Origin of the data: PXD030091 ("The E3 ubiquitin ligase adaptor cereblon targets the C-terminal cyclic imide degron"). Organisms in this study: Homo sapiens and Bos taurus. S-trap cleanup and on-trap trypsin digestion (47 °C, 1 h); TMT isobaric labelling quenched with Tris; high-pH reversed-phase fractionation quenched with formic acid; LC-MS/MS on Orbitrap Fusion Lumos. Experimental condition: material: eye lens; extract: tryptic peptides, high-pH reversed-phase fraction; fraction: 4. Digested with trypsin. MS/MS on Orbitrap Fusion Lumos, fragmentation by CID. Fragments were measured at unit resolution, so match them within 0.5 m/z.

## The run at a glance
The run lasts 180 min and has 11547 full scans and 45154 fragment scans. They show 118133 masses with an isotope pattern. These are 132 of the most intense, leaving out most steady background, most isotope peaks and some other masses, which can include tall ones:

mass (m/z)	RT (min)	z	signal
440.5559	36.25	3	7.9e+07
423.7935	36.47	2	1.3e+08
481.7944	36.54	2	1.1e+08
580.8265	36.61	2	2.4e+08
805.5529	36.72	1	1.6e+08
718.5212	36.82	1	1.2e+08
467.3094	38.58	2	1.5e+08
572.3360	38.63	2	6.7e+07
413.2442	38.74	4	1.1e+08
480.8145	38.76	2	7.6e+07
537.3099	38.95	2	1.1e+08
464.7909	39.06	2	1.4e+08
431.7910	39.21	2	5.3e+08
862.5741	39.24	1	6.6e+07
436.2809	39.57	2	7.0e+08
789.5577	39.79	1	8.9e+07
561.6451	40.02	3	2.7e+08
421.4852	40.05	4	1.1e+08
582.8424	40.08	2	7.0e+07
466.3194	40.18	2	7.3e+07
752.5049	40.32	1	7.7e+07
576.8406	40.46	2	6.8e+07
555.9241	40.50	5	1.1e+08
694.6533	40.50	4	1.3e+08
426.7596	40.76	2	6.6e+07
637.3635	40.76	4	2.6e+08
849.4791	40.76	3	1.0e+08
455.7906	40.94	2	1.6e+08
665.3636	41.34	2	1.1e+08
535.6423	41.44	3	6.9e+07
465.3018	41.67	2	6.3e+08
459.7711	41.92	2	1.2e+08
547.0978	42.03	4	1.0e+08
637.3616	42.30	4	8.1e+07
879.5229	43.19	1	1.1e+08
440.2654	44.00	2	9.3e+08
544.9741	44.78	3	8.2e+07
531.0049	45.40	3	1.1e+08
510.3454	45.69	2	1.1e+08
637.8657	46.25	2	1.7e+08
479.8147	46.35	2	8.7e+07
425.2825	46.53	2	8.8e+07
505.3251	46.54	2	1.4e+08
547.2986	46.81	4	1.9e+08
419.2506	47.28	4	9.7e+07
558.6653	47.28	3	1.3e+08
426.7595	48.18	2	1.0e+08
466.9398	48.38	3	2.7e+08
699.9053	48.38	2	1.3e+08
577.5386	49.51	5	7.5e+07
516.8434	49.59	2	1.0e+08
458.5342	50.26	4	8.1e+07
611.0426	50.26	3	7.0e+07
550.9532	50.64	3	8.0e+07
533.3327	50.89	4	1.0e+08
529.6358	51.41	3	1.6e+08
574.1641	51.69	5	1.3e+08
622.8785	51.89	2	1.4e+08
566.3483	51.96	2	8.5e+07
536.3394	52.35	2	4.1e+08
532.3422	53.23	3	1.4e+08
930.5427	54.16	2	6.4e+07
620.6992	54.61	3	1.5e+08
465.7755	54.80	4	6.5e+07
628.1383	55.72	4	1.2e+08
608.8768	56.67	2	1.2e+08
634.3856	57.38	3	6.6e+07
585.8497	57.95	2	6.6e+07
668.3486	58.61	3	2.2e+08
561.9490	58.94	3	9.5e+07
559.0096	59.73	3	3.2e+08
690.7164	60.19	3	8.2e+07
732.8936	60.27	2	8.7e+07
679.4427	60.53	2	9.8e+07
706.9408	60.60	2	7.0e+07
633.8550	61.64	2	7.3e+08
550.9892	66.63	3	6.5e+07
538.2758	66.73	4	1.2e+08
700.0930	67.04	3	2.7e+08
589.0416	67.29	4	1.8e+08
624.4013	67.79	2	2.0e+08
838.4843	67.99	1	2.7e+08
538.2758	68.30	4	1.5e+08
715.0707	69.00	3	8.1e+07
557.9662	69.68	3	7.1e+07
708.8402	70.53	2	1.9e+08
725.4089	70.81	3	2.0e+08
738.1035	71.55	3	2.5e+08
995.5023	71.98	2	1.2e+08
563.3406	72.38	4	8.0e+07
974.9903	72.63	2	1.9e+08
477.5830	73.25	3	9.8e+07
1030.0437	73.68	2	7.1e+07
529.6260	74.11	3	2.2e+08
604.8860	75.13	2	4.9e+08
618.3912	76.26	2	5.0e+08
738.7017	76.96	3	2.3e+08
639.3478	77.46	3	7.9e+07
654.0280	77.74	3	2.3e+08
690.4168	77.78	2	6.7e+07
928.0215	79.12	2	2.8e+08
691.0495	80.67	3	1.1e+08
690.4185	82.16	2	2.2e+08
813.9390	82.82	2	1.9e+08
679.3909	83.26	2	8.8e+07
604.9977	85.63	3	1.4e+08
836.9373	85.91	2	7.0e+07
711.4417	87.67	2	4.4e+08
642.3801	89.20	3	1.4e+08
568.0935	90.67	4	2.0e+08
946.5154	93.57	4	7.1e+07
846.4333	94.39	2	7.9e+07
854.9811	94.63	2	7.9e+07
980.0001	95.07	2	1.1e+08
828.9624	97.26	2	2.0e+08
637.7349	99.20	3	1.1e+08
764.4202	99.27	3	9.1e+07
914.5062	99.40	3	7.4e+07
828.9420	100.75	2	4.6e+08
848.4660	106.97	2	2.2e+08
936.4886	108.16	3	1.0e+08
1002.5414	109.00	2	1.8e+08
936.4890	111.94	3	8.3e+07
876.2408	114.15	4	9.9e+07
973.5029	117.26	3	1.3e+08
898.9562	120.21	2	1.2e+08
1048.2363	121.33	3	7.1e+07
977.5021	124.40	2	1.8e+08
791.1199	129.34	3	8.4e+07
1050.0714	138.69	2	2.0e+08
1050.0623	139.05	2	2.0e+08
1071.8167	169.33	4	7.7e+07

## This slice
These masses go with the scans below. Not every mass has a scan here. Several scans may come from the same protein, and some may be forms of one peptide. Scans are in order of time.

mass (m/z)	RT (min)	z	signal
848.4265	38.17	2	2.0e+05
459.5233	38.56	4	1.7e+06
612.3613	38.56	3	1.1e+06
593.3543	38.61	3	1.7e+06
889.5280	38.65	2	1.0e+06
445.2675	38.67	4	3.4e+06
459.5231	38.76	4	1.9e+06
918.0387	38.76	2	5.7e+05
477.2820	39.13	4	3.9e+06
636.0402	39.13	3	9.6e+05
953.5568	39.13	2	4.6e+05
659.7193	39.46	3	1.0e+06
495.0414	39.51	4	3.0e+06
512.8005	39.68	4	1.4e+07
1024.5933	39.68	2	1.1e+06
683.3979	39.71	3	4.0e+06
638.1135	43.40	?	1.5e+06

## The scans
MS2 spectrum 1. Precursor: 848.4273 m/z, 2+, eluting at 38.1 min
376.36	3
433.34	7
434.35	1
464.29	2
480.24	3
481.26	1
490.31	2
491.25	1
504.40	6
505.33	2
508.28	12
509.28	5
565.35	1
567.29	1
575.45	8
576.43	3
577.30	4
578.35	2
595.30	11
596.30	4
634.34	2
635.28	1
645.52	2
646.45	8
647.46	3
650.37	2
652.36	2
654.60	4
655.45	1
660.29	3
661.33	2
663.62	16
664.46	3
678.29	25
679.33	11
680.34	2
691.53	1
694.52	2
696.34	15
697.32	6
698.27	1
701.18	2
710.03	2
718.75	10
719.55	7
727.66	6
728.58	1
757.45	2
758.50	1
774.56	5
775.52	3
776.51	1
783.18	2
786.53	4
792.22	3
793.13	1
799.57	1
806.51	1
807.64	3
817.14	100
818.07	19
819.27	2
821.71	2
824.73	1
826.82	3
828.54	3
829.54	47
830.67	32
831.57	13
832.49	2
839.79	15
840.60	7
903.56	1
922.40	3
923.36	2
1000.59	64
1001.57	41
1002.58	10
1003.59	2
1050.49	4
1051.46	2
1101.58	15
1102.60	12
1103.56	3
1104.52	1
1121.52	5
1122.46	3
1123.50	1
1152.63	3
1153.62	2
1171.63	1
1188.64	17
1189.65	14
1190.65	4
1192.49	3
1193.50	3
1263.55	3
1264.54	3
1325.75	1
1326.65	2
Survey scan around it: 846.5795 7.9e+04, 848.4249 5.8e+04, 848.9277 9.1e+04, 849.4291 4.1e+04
Matches: {"[Acetyl]-AEQHSTPEQAAAGK[TMT6plex]": 0.99}
Explained peaks: y1+ at 376.36 | y2+ at 433.34 | y2+ M+1 at 434.35 | a4+ at 480.24 | y3+ at 504.40 | y3+ M+1 at 505.33 | b4+ at 508.28 | b4+ M+1 at 509.28 | y4+ at 575.45 | y4+ M+1 at 576.43 | b5-H2O+ at 577.30 | b5+ at 595.30 | b5+ M+1 at 596.30 | y5+ at 646.45 | y5+ M+1 at 647.46 | y11++ at 663.62 | b6-H2O+ at 678.29 | b6+ at 696.34 | b6+ M+1 at 697.32 | y6+ at 774.56 | precursor-H2O++ at 839.79 | b8+ at 922.40 | b8+ M+1 at 923.36 | y8+ at 1000.59 | y8+ M+1 at 1001.57 | b9+ at 1050.49 | b9+ M+1 at 1051.46 | y9+ at 1101.58 | y9+ M+1 at 1102.60 | b10+ at 1121.52 | b10+ M+1 at 1122.46 | y10+ at 1188.64 | y10+ M+1 at 1189.65 | b11+ at 1192.49 | b12+ at 1263.55 | b12+ M+1 at 1264.54

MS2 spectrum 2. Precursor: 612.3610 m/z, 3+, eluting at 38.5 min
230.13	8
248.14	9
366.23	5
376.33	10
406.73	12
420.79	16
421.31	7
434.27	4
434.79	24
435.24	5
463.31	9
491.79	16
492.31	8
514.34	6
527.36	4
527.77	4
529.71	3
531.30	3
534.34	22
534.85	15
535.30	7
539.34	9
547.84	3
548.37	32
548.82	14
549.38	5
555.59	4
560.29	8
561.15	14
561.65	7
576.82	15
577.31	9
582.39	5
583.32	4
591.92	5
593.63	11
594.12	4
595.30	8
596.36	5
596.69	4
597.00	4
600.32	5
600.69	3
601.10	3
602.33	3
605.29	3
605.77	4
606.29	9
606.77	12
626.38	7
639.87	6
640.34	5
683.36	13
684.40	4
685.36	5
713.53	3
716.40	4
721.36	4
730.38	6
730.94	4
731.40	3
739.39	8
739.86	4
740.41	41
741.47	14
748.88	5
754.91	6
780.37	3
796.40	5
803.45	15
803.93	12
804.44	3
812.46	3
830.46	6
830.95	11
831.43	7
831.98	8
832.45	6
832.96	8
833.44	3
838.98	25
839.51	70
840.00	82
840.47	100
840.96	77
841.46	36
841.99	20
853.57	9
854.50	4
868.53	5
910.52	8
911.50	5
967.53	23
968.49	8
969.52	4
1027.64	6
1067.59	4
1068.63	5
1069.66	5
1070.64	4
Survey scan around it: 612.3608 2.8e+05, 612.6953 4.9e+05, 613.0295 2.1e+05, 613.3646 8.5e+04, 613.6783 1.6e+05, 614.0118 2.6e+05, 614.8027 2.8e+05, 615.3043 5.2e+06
Matches: {"[TMT6plex]-GK[TMT6plex]SHGGLGGSYK[TMT6plex]": 0.99}
Explained peaks: y1+ at 376.33 | b4++ at 434.79 | b5++ at 463.31 | b6++ at 491.79 | y2+ at 539.34 | b7++ at 548.37 | b8++ at 576.82 | y4+ at 683.36 | y4+ M+1 at 684.40 | y5+ at 740.41 | y5+ M+1 at 741.47 | y6+ at 853.57 | y6+ M+1 at 854.50 | b4+ at 868.53 | y7+ at 910.52 | y7+ M+1 at 911.50 | y8+ at 967.53 | y8+ M+1 at 968.49

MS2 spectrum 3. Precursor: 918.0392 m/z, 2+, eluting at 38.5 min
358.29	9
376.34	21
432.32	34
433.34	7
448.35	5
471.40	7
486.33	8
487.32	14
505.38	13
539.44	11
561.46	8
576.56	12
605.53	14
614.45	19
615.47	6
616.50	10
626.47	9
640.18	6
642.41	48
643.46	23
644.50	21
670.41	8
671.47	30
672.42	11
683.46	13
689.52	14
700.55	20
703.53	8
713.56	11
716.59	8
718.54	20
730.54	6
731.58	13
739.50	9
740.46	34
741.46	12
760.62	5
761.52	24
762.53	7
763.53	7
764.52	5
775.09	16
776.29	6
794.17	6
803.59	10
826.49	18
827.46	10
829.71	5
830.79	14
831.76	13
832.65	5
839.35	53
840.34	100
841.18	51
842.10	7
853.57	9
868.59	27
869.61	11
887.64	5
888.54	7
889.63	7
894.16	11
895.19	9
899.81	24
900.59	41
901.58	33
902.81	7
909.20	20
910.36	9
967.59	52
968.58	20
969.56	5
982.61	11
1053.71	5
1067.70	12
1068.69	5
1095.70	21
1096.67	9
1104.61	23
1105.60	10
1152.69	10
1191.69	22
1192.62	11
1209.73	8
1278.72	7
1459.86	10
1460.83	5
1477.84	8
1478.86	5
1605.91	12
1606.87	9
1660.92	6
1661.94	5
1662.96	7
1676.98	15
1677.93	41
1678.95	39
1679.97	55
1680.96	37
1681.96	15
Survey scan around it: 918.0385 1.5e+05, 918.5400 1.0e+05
Same neutral mass as scan 2, in a different charge state and at about the same time. The peaks in common include that scan's b4+, y1+, y2+, y4+, y5+, y6+ and y8+.
Matches: {"[TMT6plex]-GK[TMT6plex]SHGGLGGSYK[TMT6plex]": 0.99}
Explained peaks: y1-H2O+ at 358.29 | y1+ at 376.34 | y2+ at 539.44 | b9++ at 605.53 | a2+ at 616.50 | b2-H2O+ or y3+ at 626.47 | b2+ at 644.50 | y4+ at 683.46 | a3+ at 703.53 | b3-H2O+ at 713.56 | b11++ at 730.54 | b3+ at 731.58 | y5+ at 740.46 | y5+ M+1 at 741.46 | y11++ at 775.09 | y6+ at 853.57 | b4+ at 868.59 | b4+ M+1 at 869.61 | precursor-H2O++ at 909.20 | y8+ at 967.59 | y8+ M+1 at 968.58 | b6+ at 982.61 | a7+ at 1067.70 | b7+ at 1095.70 | b7+ M+1 at 1096.67 | y9+ at 1104.61 | y9+ M+1 at 1105.60 | b8+ at 1152.69 | y10+ at 1191.69 | y10+ M+1 at 1192.62 | b9+ at 1209.73 | b10-H2O+ at 1278.72 | b11+ at 1459.86 | b11+ M+1 at 1460.83

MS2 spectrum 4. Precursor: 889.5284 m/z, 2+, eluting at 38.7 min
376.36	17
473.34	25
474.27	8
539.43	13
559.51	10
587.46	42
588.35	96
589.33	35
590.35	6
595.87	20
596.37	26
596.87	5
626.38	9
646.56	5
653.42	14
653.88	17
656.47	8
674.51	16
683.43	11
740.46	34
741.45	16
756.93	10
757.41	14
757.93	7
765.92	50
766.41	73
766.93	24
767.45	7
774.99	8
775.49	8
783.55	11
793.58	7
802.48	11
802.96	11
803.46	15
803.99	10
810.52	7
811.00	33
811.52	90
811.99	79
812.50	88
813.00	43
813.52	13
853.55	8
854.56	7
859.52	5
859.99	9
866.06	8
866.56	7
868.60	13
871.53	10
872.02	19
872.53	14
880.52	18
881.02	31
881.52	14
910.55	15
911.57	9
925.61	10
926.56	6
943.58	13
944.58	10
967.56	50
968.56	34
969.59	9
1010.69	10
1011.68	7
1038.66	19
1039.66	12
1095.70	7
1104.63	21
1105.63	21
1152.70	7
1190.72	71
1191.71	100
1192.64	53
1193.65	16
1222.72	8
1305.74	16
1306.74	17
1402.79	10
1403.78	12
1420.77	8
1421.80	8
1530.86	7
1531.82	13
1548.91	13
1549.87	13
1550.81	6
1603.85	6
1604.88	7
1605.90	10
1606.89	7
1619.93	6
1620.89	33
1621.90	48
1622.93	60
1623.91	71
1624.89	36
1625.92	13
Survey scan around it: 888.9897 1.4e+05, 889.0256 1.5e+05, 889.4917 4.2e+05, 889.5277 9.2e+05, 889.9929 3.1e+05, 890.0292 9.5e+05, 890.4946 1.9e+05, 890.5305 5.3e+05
Compared with scan 2, this peptide measures about 57.02 Da lighter. The peaks in common include that scan's y1+, y2+, y4+, y5+, y6+, y7+ and y8+. Moved by the same mass: scan 2's b4+ to 811.52 (b3+ here).
Matches: {"[TMT6plex]-K[TMT6plex]SHGGLGGSYK[TMT6plex]": 0.99}
Explained peaks: y1+ at 376.36 | y2+ at 539.43 | a1+ at 559.51 | b1+ at 587.46 | y10++ at 596.37 | y3+ at 626.38 | a2+ at 646.56 | b2-H2O+ at 656.47 | b2+ at 674.51 | y4+ at 683.43 | y5+ at 740.46 | y5+ M+1 at 741.45 | a3+ at 783.55 | b3-H2O+ at 793.58 | b3+ at 811.52 | y6+ at 853.55 | b4+ at 868.60 | precursor-H2O++ at 881.02 | y7+ at 910.55 | y7+ M+1 at 911.57 | b5+ at 925.61 | b5+ M+1 at 926.56 | y8+ at 967.56 | y8+ M+1 at 968.56 | a6+ at 1010.69 | b6+ at 1038.66 | b6+ M+1 at 1039.66 | b7+ at 1095.70 | y9+ at 1104.63 | b8+ at 1152.70 | y10+ at 1191.71 | y10+ M+1 at 1192.64 | b9-NH3+ at 1222.72 | b10+ at 1402.79

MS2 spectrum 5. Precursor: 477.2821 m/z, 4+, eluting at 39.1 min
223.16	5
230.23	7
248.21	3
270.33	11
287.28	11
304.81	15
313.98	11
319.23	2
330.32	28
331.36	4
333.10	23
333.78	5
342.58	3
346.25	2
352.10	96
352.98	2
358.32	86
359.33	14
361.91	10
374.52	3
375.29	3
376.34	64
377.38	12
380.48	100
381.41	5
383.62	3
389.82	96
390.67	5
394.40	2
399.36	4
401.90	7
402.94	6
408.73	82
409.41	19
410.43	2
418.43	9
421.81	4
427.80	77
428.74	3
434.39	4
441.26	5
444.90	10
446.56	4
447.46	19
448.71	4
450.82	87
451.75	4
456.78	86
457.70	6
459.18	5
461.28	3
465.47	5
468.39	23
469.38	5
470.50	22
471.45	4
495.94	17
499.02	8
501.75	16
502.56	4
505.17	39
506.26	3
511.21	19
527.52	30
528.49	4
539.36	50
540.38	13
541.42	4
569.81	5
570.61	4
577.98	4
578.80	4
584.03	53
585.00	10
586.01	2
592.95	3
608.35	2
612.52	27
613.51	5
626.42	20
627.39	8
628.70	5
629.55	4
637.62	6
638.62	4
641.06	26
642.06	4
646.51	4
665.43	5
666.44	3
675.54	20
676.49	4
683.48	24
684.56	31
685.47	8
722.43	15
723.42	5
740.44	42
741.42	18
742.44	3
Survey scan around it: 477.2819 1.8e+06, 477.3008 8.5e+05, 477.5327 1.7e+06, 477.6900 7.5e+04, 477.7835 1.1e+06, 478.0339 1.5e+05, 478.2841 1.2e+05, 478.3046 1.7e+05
Relative to scan 3, the neutral mass is about 71.04 Da heavier. Recurring here: that scan's y1+, y2+, y4+ and y5+. Moved by the same mass, divided by the ion's charge: that scan's b9++ to 641.06 (b10++ here).
Matches: {"[TMT6plex]-AGK[TMT6plex]SHGGLGGSYK[TMT6plex]": 0.99}
Explained peaks: y2++ at 270.33 | a2+ at 330.32 | b7+++ at 352.10 | b2+ or y1-H2O+ at 358.32 | y1+ at 376.34 | y1+ M+1 at 377.38 | b8+++ at 389.82 | b9+++ at 408.73 | b11+++ at 456.78 | b5++ at 470.50 | b6++ at 499.02 | b7++ at 527.52 | y2+ at 539.36 | y2+ M+1 at 540.38 | b8++ at 584.03 | b9++ at 612.52 | y3+ at 626.42 | y3+ M+1 at 627.39 | b10++ at 641.06 | y4-H2O+ at 665.43 | b11-H2O++ at 675.54 | y4+ at 683.48 | b11++ at 684.56 | y5-H2O+ at 722.43 | y5+ at 740.44 | y5+ M+1 at 741.42

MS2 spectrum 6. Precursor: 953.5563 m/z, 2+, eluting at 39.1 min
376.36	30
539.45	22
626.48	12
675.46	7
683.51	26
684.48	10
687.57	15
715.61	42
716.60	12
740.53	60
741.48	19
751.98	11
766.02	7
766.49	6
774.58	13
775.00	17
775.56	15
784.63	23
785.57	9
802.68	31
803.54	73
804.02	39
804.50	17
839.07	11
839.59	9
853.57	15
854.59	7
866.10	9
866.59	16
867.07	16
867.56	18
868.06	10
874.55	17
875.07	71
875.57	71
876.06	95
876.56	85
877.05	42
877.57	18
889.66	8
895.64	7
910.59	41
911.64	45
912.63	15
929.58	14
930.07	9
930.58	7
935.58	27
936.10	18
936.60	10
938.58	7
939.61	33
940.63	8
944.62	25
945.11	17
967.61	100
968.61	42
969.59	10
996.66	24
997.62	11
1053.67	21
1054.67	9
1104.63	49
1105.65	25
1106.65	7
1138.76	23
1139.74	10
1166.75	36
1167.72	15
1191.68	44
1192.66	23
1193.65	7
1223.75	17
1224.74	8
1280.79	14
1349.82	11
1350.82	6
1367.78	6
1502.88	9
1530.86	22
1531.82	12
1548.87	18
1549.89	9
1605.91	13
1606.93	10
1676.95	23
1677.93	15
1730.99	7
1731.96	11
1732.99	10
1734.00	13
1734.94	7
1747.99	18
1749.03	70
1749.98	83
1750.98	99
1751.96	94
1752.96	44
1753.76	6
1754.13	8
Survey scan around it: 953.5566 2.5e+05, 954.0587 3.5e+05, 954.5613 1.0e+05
Same neutral mass as scan 5, in a different charge state and at about the same time. Shared peaks include that scan's y1+, y2+, y3+, y4+ and y5+.
Matches: {"[TMT6plex]-AGK[TMT6plex]SHGGLGGSYK[TMT6plex]": 0.99}
Explained peaks: y1+ at 376.36 | y2+ at 539.45 | y3+ at 626.48 | b11-H2O++ at 675.46 | y4+ at 683.51 | y4+ M+1 at 684.48 | a3+ at 687.57 | b3+ at 715.61 | b3+ M+1 at 716.60 | y5+ at 740.53 | y5+ M+1 at 741.48 | a4+ at 774.58 | y11++ at 775.00 | b4-H2O+ at 784.63 | b4+ at 802.68 | y12++ at 803.54 | y6+ at 853.57 | y6+ M+1 at 854.59 | y7+ at 910.59 | a5+ at 911.64 | b5+ at 939.61 | b5+ M+1 at 940.63 | precursor-H2O++ at 944.62 | y8+ at 967.61 | y8+ M+1 at 968.61 | b6+ at 996.66 | b6+ M+1 at 997.62 | b7+ at 1053.67 | b7+ M+1 at 1054.67 | y9+ at 1104.63 | y9+ M+1 at 1105.65 | a8+ at 1138.76 | b8+ at 1166.75 | b8+ M+1 at 1167.72 | y10+ at 1191.68 | y10+ M+1 at 1192.66 | b9+ at 1223.75 | b9+ M+1 at 1224.74 | b10+ at 1280.79 | b11-H2O+ at 1349.82 | b11+ at 1367.78 | a12+ at 1502.88 | b12+ at 1530.86 | b12+ M+1 at 1531.82 | y11+ at 1548.87 | y11+ M+1 at 1549.89 | y12+ at 1605.91 | y12+ M+1 at 1606.93

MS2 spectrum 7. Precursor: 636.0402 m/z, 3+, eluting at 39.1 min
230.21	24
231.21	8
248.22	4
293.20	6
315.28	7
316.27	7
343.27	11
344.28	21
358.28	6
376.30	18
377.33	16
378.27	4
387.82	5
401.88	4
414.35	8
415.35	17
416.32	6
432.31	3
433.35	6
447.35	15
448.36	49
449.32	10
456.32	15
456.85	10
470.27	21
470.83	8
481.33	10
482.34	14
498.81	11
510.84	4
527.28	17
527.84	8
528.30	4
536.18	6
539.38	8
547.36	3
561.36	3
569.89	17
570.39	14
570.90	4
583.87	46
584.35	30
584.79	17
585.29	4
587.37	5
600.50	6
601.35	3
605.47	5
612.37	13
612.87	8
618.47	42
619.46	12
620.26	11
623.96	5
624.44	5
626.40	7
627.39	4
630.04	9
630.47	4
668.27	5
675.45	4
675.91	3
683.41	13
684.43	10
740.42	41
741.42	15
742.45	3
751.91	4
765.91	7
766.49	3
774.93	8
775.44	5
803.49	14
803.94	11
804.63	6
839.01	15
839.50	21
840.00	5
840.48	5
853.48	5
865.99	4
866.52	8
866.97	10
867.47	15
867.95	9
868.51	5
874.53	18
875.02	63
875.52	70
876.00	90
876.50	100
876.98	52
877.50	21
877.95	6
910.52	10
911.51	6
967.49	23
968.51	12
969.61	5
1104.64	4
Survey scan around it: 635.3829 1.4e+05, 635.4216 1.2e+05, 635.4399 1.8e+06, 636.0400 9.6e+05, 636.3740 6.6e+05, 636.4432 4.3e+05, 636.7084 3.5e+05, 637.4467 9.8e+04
Same neutral mass as scan 5, at another charge and at about the same time. Recurring here: that scan's b8++, b9++, b11+++, y1+, y2+, y3+, y4+ and y5+.
Matches: {"[TMT6plex]-AGK[TMT6plex]SHGGLGGSYK[TMT6plex]": 0.99}
Explained peaks: y1+ at 376.30 | b11+++ at 456.85 | b5++ at 470.27 | b6++ at 498.81 | b7++ at 527.28 | y2+ at 539.38 | b8++ at 583.87 | b9++ at 612.37 | y3+ at 626.40 | y4+ at 683.41 | y5+ at 740.42 | y5+ M+1 at 741.42 | y11++ at 774.93 | y12++ at 803.49 | y6+ at 853.48 | y7+ at 910.52 | y7+ M+1 at 911.51 | y8+ at 967.49 | y8+ M+1 at 968.51 | y9+ at 1104.64

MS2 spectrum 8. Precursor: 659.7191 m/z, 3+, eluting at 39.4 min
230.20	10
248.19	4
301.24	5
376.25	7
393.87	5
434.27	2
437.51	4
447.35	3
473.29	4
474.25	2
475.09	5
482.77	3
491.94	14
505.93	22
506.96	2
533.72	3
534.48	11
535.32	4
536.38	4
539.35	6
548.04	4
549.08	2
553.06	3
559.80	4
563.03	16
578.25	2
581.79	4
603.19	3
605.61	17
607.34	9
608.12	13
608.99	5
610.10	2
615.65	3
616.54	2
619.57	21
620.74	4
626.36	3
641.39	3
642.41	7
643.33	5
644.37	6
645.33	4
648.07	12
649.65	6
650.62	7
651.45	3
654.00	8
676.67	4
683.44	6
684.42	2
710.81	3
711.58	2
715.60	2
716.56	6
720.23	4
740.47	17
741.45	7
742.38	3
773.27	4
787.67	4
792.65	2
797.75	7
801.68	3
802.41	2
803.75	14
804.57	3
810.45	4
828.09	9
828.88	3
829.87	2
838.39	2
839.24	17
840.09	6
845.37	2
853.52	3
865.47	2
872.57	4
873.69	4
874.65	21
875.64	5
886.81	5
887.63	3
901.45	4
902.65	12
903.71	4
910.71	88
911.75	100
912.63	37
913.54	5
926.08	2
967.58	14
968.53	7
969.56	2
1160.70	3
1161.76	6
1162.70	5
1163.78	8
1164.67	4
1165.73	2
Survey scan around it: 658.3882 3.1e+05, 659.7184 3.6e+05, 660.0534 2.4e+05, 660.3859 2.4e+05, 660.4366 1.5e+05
Compared with scan 5, the neutral mass is about 71.04 Da heavier. The peaks in common include scan 5's y1+, y2+, y3+, y4+ and y5+. Moved by the same mass, divided by the ion's charge: that scan's b5++ to 505.93 (b6++ here), b6++ to 534.48 (b7++ here), b7++ to 563.03 (b8++ here), b8++ to 619.57 (b9++ here), b9++ to 648.07 (b10++ here).
Matches: {"[TMT6plex]-AAGK[TMT6plex]SHGGLGGSYK[TMT6plex]": 0.99}
Explained peaks: b1+ at 301.24 | y1+ at 376.25 | b6++ at 505.93 | b7++ at 534.48 | y2+ at 539.35 | b8++ at 563.03 | b9++ at 619.57 | y3+ at 626.36 | b10++ at 648.07 | y4+ at 683.44 | y4+ M+1 at 684.42 | y5+ at 740.47 | y5+ M+1 at 741.45 | y12++ at 803.75 | y13++ at 839.24 | y6+ at 853.52 | b5+ at 873.69 | y7+ at 910.71 | y8+ at 967.58 | y8+ M+1 at 968.53

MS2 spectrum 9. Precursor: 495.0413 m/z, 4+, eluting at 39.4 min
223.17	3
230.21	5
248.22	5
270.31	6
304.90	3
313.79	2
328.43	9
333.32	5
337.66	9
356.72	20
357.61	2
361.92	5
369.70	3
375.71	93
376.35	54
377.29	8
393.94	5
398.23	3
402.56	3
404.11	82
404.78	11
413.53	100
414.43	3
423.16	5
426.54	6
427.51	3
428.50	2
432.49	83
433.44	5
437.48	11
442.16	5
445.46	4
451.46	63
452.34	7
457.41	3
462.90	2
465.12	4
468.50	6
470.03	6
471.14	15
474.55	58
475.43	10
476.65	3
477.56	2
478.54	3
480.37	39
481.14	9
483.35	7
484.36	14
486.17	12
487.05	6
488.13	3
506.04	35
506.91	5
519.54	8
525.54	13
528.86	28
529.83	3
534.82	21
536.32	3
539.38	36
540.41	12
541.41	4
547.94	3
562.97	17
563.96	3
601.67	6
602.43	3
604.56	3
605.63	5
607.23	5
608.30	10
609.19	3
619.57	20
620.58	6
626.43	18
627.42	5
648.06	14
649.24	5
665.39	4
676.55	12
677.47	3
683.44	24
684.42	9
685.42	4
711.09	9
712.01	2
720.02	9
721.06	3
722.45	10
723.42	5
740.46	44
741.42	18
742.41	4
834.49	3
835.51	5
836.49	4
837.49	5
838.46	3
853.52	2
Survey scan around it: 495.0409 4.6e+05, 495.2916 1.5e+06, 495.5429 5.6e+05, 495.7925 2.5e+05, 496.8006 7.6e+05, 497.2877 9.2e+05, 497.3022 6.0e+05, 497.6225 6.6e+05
Same neutral mass as scan 8, in a different charge state and at about the same time. Shared peaks include scan 8's b9++, b10++, y1+, y2+, y3+, y4+, y5+ and y6+.
Matches: {"[TMT6plex]-AAGK[TMT6plex]SHGGLGGSYK[TMT6plex]": 0.99}
Explained peaks: b8+++ at 375.71 | y1+ at 376.35 | y1+ M+1 at 377.29 | b9+++ at 413.53 | b10+++ at 432.49 | b5++ at 437.48 | b11+++ at 451.46 | b12+++ at 480.37 | y8++ at 484.36 | b6++ at 506.04 | b7-H2O++ at 525.54 | y2+ at 539.38 | y2+ M+1 at 540.41 | b8++ at 562.97 | b9++ at 619.57 | y3+ at 626.43 | y3+ M+1 at 627.42 | b10++ at 648.06 | y4-H2O+ at 665.39 | b11++ at 676.55 | y4+ at 683.44 | y4+ M+1 at 684.42 | b12-H2O++ at 711.09 | b12++ at 720.02 | y5-H2O+ at 722.45 | y5+ at 740.46 | y5+ M+1 at 741.42 | y6-H2O+ at 835.51 | y6+ at 853.52

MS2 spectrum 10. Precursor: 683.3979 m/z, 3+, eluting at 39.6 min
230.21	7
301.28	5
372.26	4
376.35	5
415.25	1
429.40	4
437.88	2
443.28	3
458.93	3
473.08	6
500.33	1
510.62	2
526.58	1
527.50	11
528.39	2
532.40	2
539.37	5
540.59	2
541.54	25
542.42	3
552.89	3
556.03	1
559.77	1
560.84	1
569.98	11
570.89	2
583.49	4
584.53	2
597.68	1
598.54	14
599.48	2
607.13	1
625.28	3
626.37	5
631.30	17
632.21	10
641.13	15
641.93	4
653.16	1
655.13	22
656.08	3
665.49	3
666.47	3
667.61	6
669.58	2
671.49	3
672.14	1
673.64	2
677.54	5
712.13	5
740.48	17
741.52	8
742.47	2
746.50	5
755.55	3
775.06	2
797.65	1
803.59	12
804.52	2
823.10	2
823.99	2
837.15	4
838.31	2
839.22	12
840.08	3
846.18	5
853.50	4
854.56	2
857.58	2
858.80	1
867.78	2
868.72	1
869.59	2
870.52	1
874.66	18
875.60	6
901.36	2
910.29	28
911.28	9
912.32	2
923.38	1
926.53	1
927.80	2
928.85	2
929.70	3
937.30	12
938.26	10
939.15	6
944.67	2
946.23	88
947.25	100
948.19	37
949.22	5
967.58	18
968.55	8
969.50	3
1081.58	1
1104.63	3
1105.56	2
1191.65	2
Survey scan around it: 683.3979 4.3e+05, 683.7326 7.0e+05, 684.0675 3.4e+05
Compared with scan 9, the neutral mass is about 71.04 Da heavier. Shared peaks include that scan's y1+, y2+, y3+, y5+ and y6+. Moved by the same mass, divided by the ion's charge: that scan's b6++ to 541.54 (b7++ here), b8++ to 598.54 (b9++ here), b9++ to 655.13 (b10++ here), b11++ to 712.13 (b12++ here), b12++ to 755.55 (b13++ here).
Matches: {"[TMT6plex]-AAAGK[TMT6plex]SHGGLGGSYK[TMT6plex]": 0.99}
Explained peaks: b1+ at 301.28 | b2+ at 372.26 | y1+ at 376.35 | b3+ at 443.28 | y2+ at 539.37 | b7++ at 541.54 | b8++ at 569.98 | b9++ at 598.54 | y3+ at 626.37 | b10++ at 655.13 | y4-H2O+ at 665.49 | b12++ at 712.13 | y5+ at 740.48 | y5+ M+1 at 741.52 | b13++ at 755.55 | y12++ at 803.59 | b14++ at 837.15 | y13++ at 839.22 | y6+ at 853.50 | y6+ M+1 at 854.56 | y14++ at 874.66 | b6+ at 944.67 | y8+ at 967.58 | y8+ M+1 at 968.55 | y9+ at 1104.63 | y9+ M+1 at 1105.56

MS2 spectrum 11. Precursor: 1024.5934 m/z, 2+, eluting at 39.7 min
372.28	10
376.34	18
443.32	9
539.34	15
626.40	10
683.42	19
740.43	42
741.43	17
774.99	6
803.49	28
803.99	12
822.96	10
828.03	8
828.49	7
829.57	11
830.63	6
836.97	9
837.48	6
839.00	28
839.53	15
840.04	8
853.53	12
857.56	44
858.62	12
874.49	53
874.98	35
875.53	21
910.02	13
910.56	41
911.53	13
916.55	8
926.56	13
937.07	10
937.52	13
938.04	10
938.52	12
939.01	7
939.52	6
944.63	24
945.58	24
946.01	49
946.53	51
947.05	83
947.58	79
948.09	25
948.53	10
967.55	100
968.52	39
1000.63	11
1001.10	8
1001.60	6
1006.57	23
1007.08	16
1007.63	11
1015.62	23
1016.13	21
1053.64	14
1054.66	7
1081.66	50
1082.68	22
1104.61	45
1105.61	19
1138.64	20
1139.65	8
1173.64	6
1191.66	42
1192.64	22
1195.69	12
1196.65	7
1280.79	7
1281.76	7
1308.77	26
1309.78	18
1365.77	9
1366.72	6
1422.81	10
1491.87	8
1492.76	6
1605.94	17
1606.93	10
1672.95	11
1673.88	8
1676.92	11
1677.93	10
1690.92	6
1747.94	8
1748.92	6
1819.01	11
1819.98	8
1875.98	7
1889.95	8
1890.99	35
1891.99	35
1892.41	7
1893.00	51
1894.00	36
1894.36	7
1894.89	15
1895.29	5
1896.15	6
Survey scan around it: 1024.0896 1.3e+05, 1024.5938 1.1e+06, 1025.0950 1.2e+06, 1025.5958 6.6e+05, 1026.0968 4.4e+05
The same neutral mass as scan 10, in a different charge state and at about the same time. The peaks in common include scan 10's y3+, y5+, y6+, y8+, y9+, y12++, y13++ and y14++.
Matches: {"[TMT6plex]-AAAGK[TMT6plex]SHGGLGGSYK[TMT6plex]": 0.99}
Explained peaks: b2+ at 372.28 | y1+ at 376.34 | b3+ at 443.32 | y2+ at 539.34 | y3+ at 626.40 | y4+ at 683.42 | y5+ at 740.43 | y5+ M+1 at 741.43 | y11++ at 774.99 | y12++ at 803.49 | a5+ at 829.57 | b14++ at 836.97 | y13++ at 839.00 | b5-H2O+ at 839.53 | y6+ at 853.53 | b5+ at 857.56 | b5+ M+1 at 858.62 | y14++ at 874.49 | y7+ at 910.56 | y7+ M+1 at 911.53 | a6+ at 916.55 | b6-H2O+ at 926.56 | b6+ at 944.63 | y8+ at 967.55 | y8+ M+1 at 968.52 | precursor-H2O++ at 1015.62 | a7+ at 1053.64 | b7+ at 1081.66 | b7+ M+1 at 1082.68 | y9+ at 1104.61 | y9+ M+1 at 1105.61 | b8+ at 1138.64 | b8+ M+1 at 1139.65 | y10-H2O+ at 1173.64 | y10+ at 1191.66 | y10+ M+1 at 1192.64 | b9+ at 1195.69 | b9+ M+1 at 1196.65 | a10+ at 1280.79 | b10+ at 1308.77 | b10+ M+1 at 1309.78 | b11+ at 1365.77 | b11+ M+1 at 1366.72 | b12+ at 1422.81 | b13-H2O+ at 1491.87 | y12+ at 1605.94 | y12+ M+1 at 1606.93 | b14+ at 1672.95 | b14+ M+1 at 1673.88 | y13+ at 1676.92 | y13+ M+1 at 1677.93 | y14+ at 1747.94 | y14+ M+1 at 1748.92

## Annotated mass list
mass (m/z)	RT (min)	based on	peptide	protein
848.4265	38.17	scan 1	[Acetyl]-AEQHSTPEQAAAGK[TMT6plex]	CRYBB3
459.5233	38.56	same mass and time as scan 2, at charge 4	[TMT6plex]-GK[TMT6plex]SHGGLGGSYK[TMT6plex]	CRYBB3
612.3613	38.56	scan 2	[TMT6plex]-GK[TMT6plex]SHGGLGGSYK[TMT6plex]	CRYBB3
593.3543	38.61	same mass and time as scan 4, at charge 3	[TMT6plex]-K[TMT6plex]SHGGLGGSYK[TMT6plex]	CRYBB3
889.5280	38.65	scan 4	[TMT6plex]-K[TMT6plex]SHGGLGGSYK[TMT6plex]	CRYBB3
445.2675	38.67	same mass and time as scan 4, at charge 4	[TMT6plex]-K[TMT6plex]SHGGLGGSYK[TMT6plex]	CRYBB3
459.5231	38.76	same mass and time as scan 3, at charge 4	[TMT6plex]-GK[TMT6plex]SHGGLGGSYK[TMT6plex]	CRYBB3
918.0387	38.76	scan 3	[TMT6plex]-GK[TMT6plex]SHGGLGGSYK[TMT6plex]	CRYBB3
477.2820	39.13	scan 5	[TMT6plex]-AGK[TMT6plex]SHGGLGGSYK[TMT6plex]	CRYBB3
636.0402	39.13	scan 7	[TMT6plex]-AGK[TMT6plex]SHGGLGGSYK[TMT6plex]	CRYBB3
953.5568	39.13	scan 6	[TMT6plex]-AGK[TMT6plex]SHGGLGGSYK[TMT6plex]	CRYBB3
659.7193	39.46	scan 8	[TMT6plex]-AAGK[TMT6plex]SHGGLGGSYK[TMT6plex]	CRYBB3
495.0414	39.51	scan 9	[TMT6plex]-AAGK[TMT6plex]SHGGLGGSYK[TMT6plex]	CRYBB3
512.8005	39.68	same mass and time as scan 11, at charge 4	[TMT6plex]-AAAGK[TMT6plex]SHGGLGGSYK[TMT6plex]	CRYBB3
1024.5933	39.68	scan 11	[TMT6plex]-AAAGK[TMT6plex]SHGGLGGSYK[TMT6plex]	CRYBB3
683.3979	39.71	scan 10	[TMT6plex]-AAAGK[TMT6plex]SHGGLGGSYK[TMT6plex]	CRYBB3
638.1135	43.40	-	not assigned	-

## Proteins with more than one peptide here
- Scans 1, 2, 3, 4, 5, 6, 7, 8, 9, 10 and 11: 6 peptides of Beta-crystallin B3 (CRYBB3, P19141). These scans cover residues 2-25 of its 211 residues.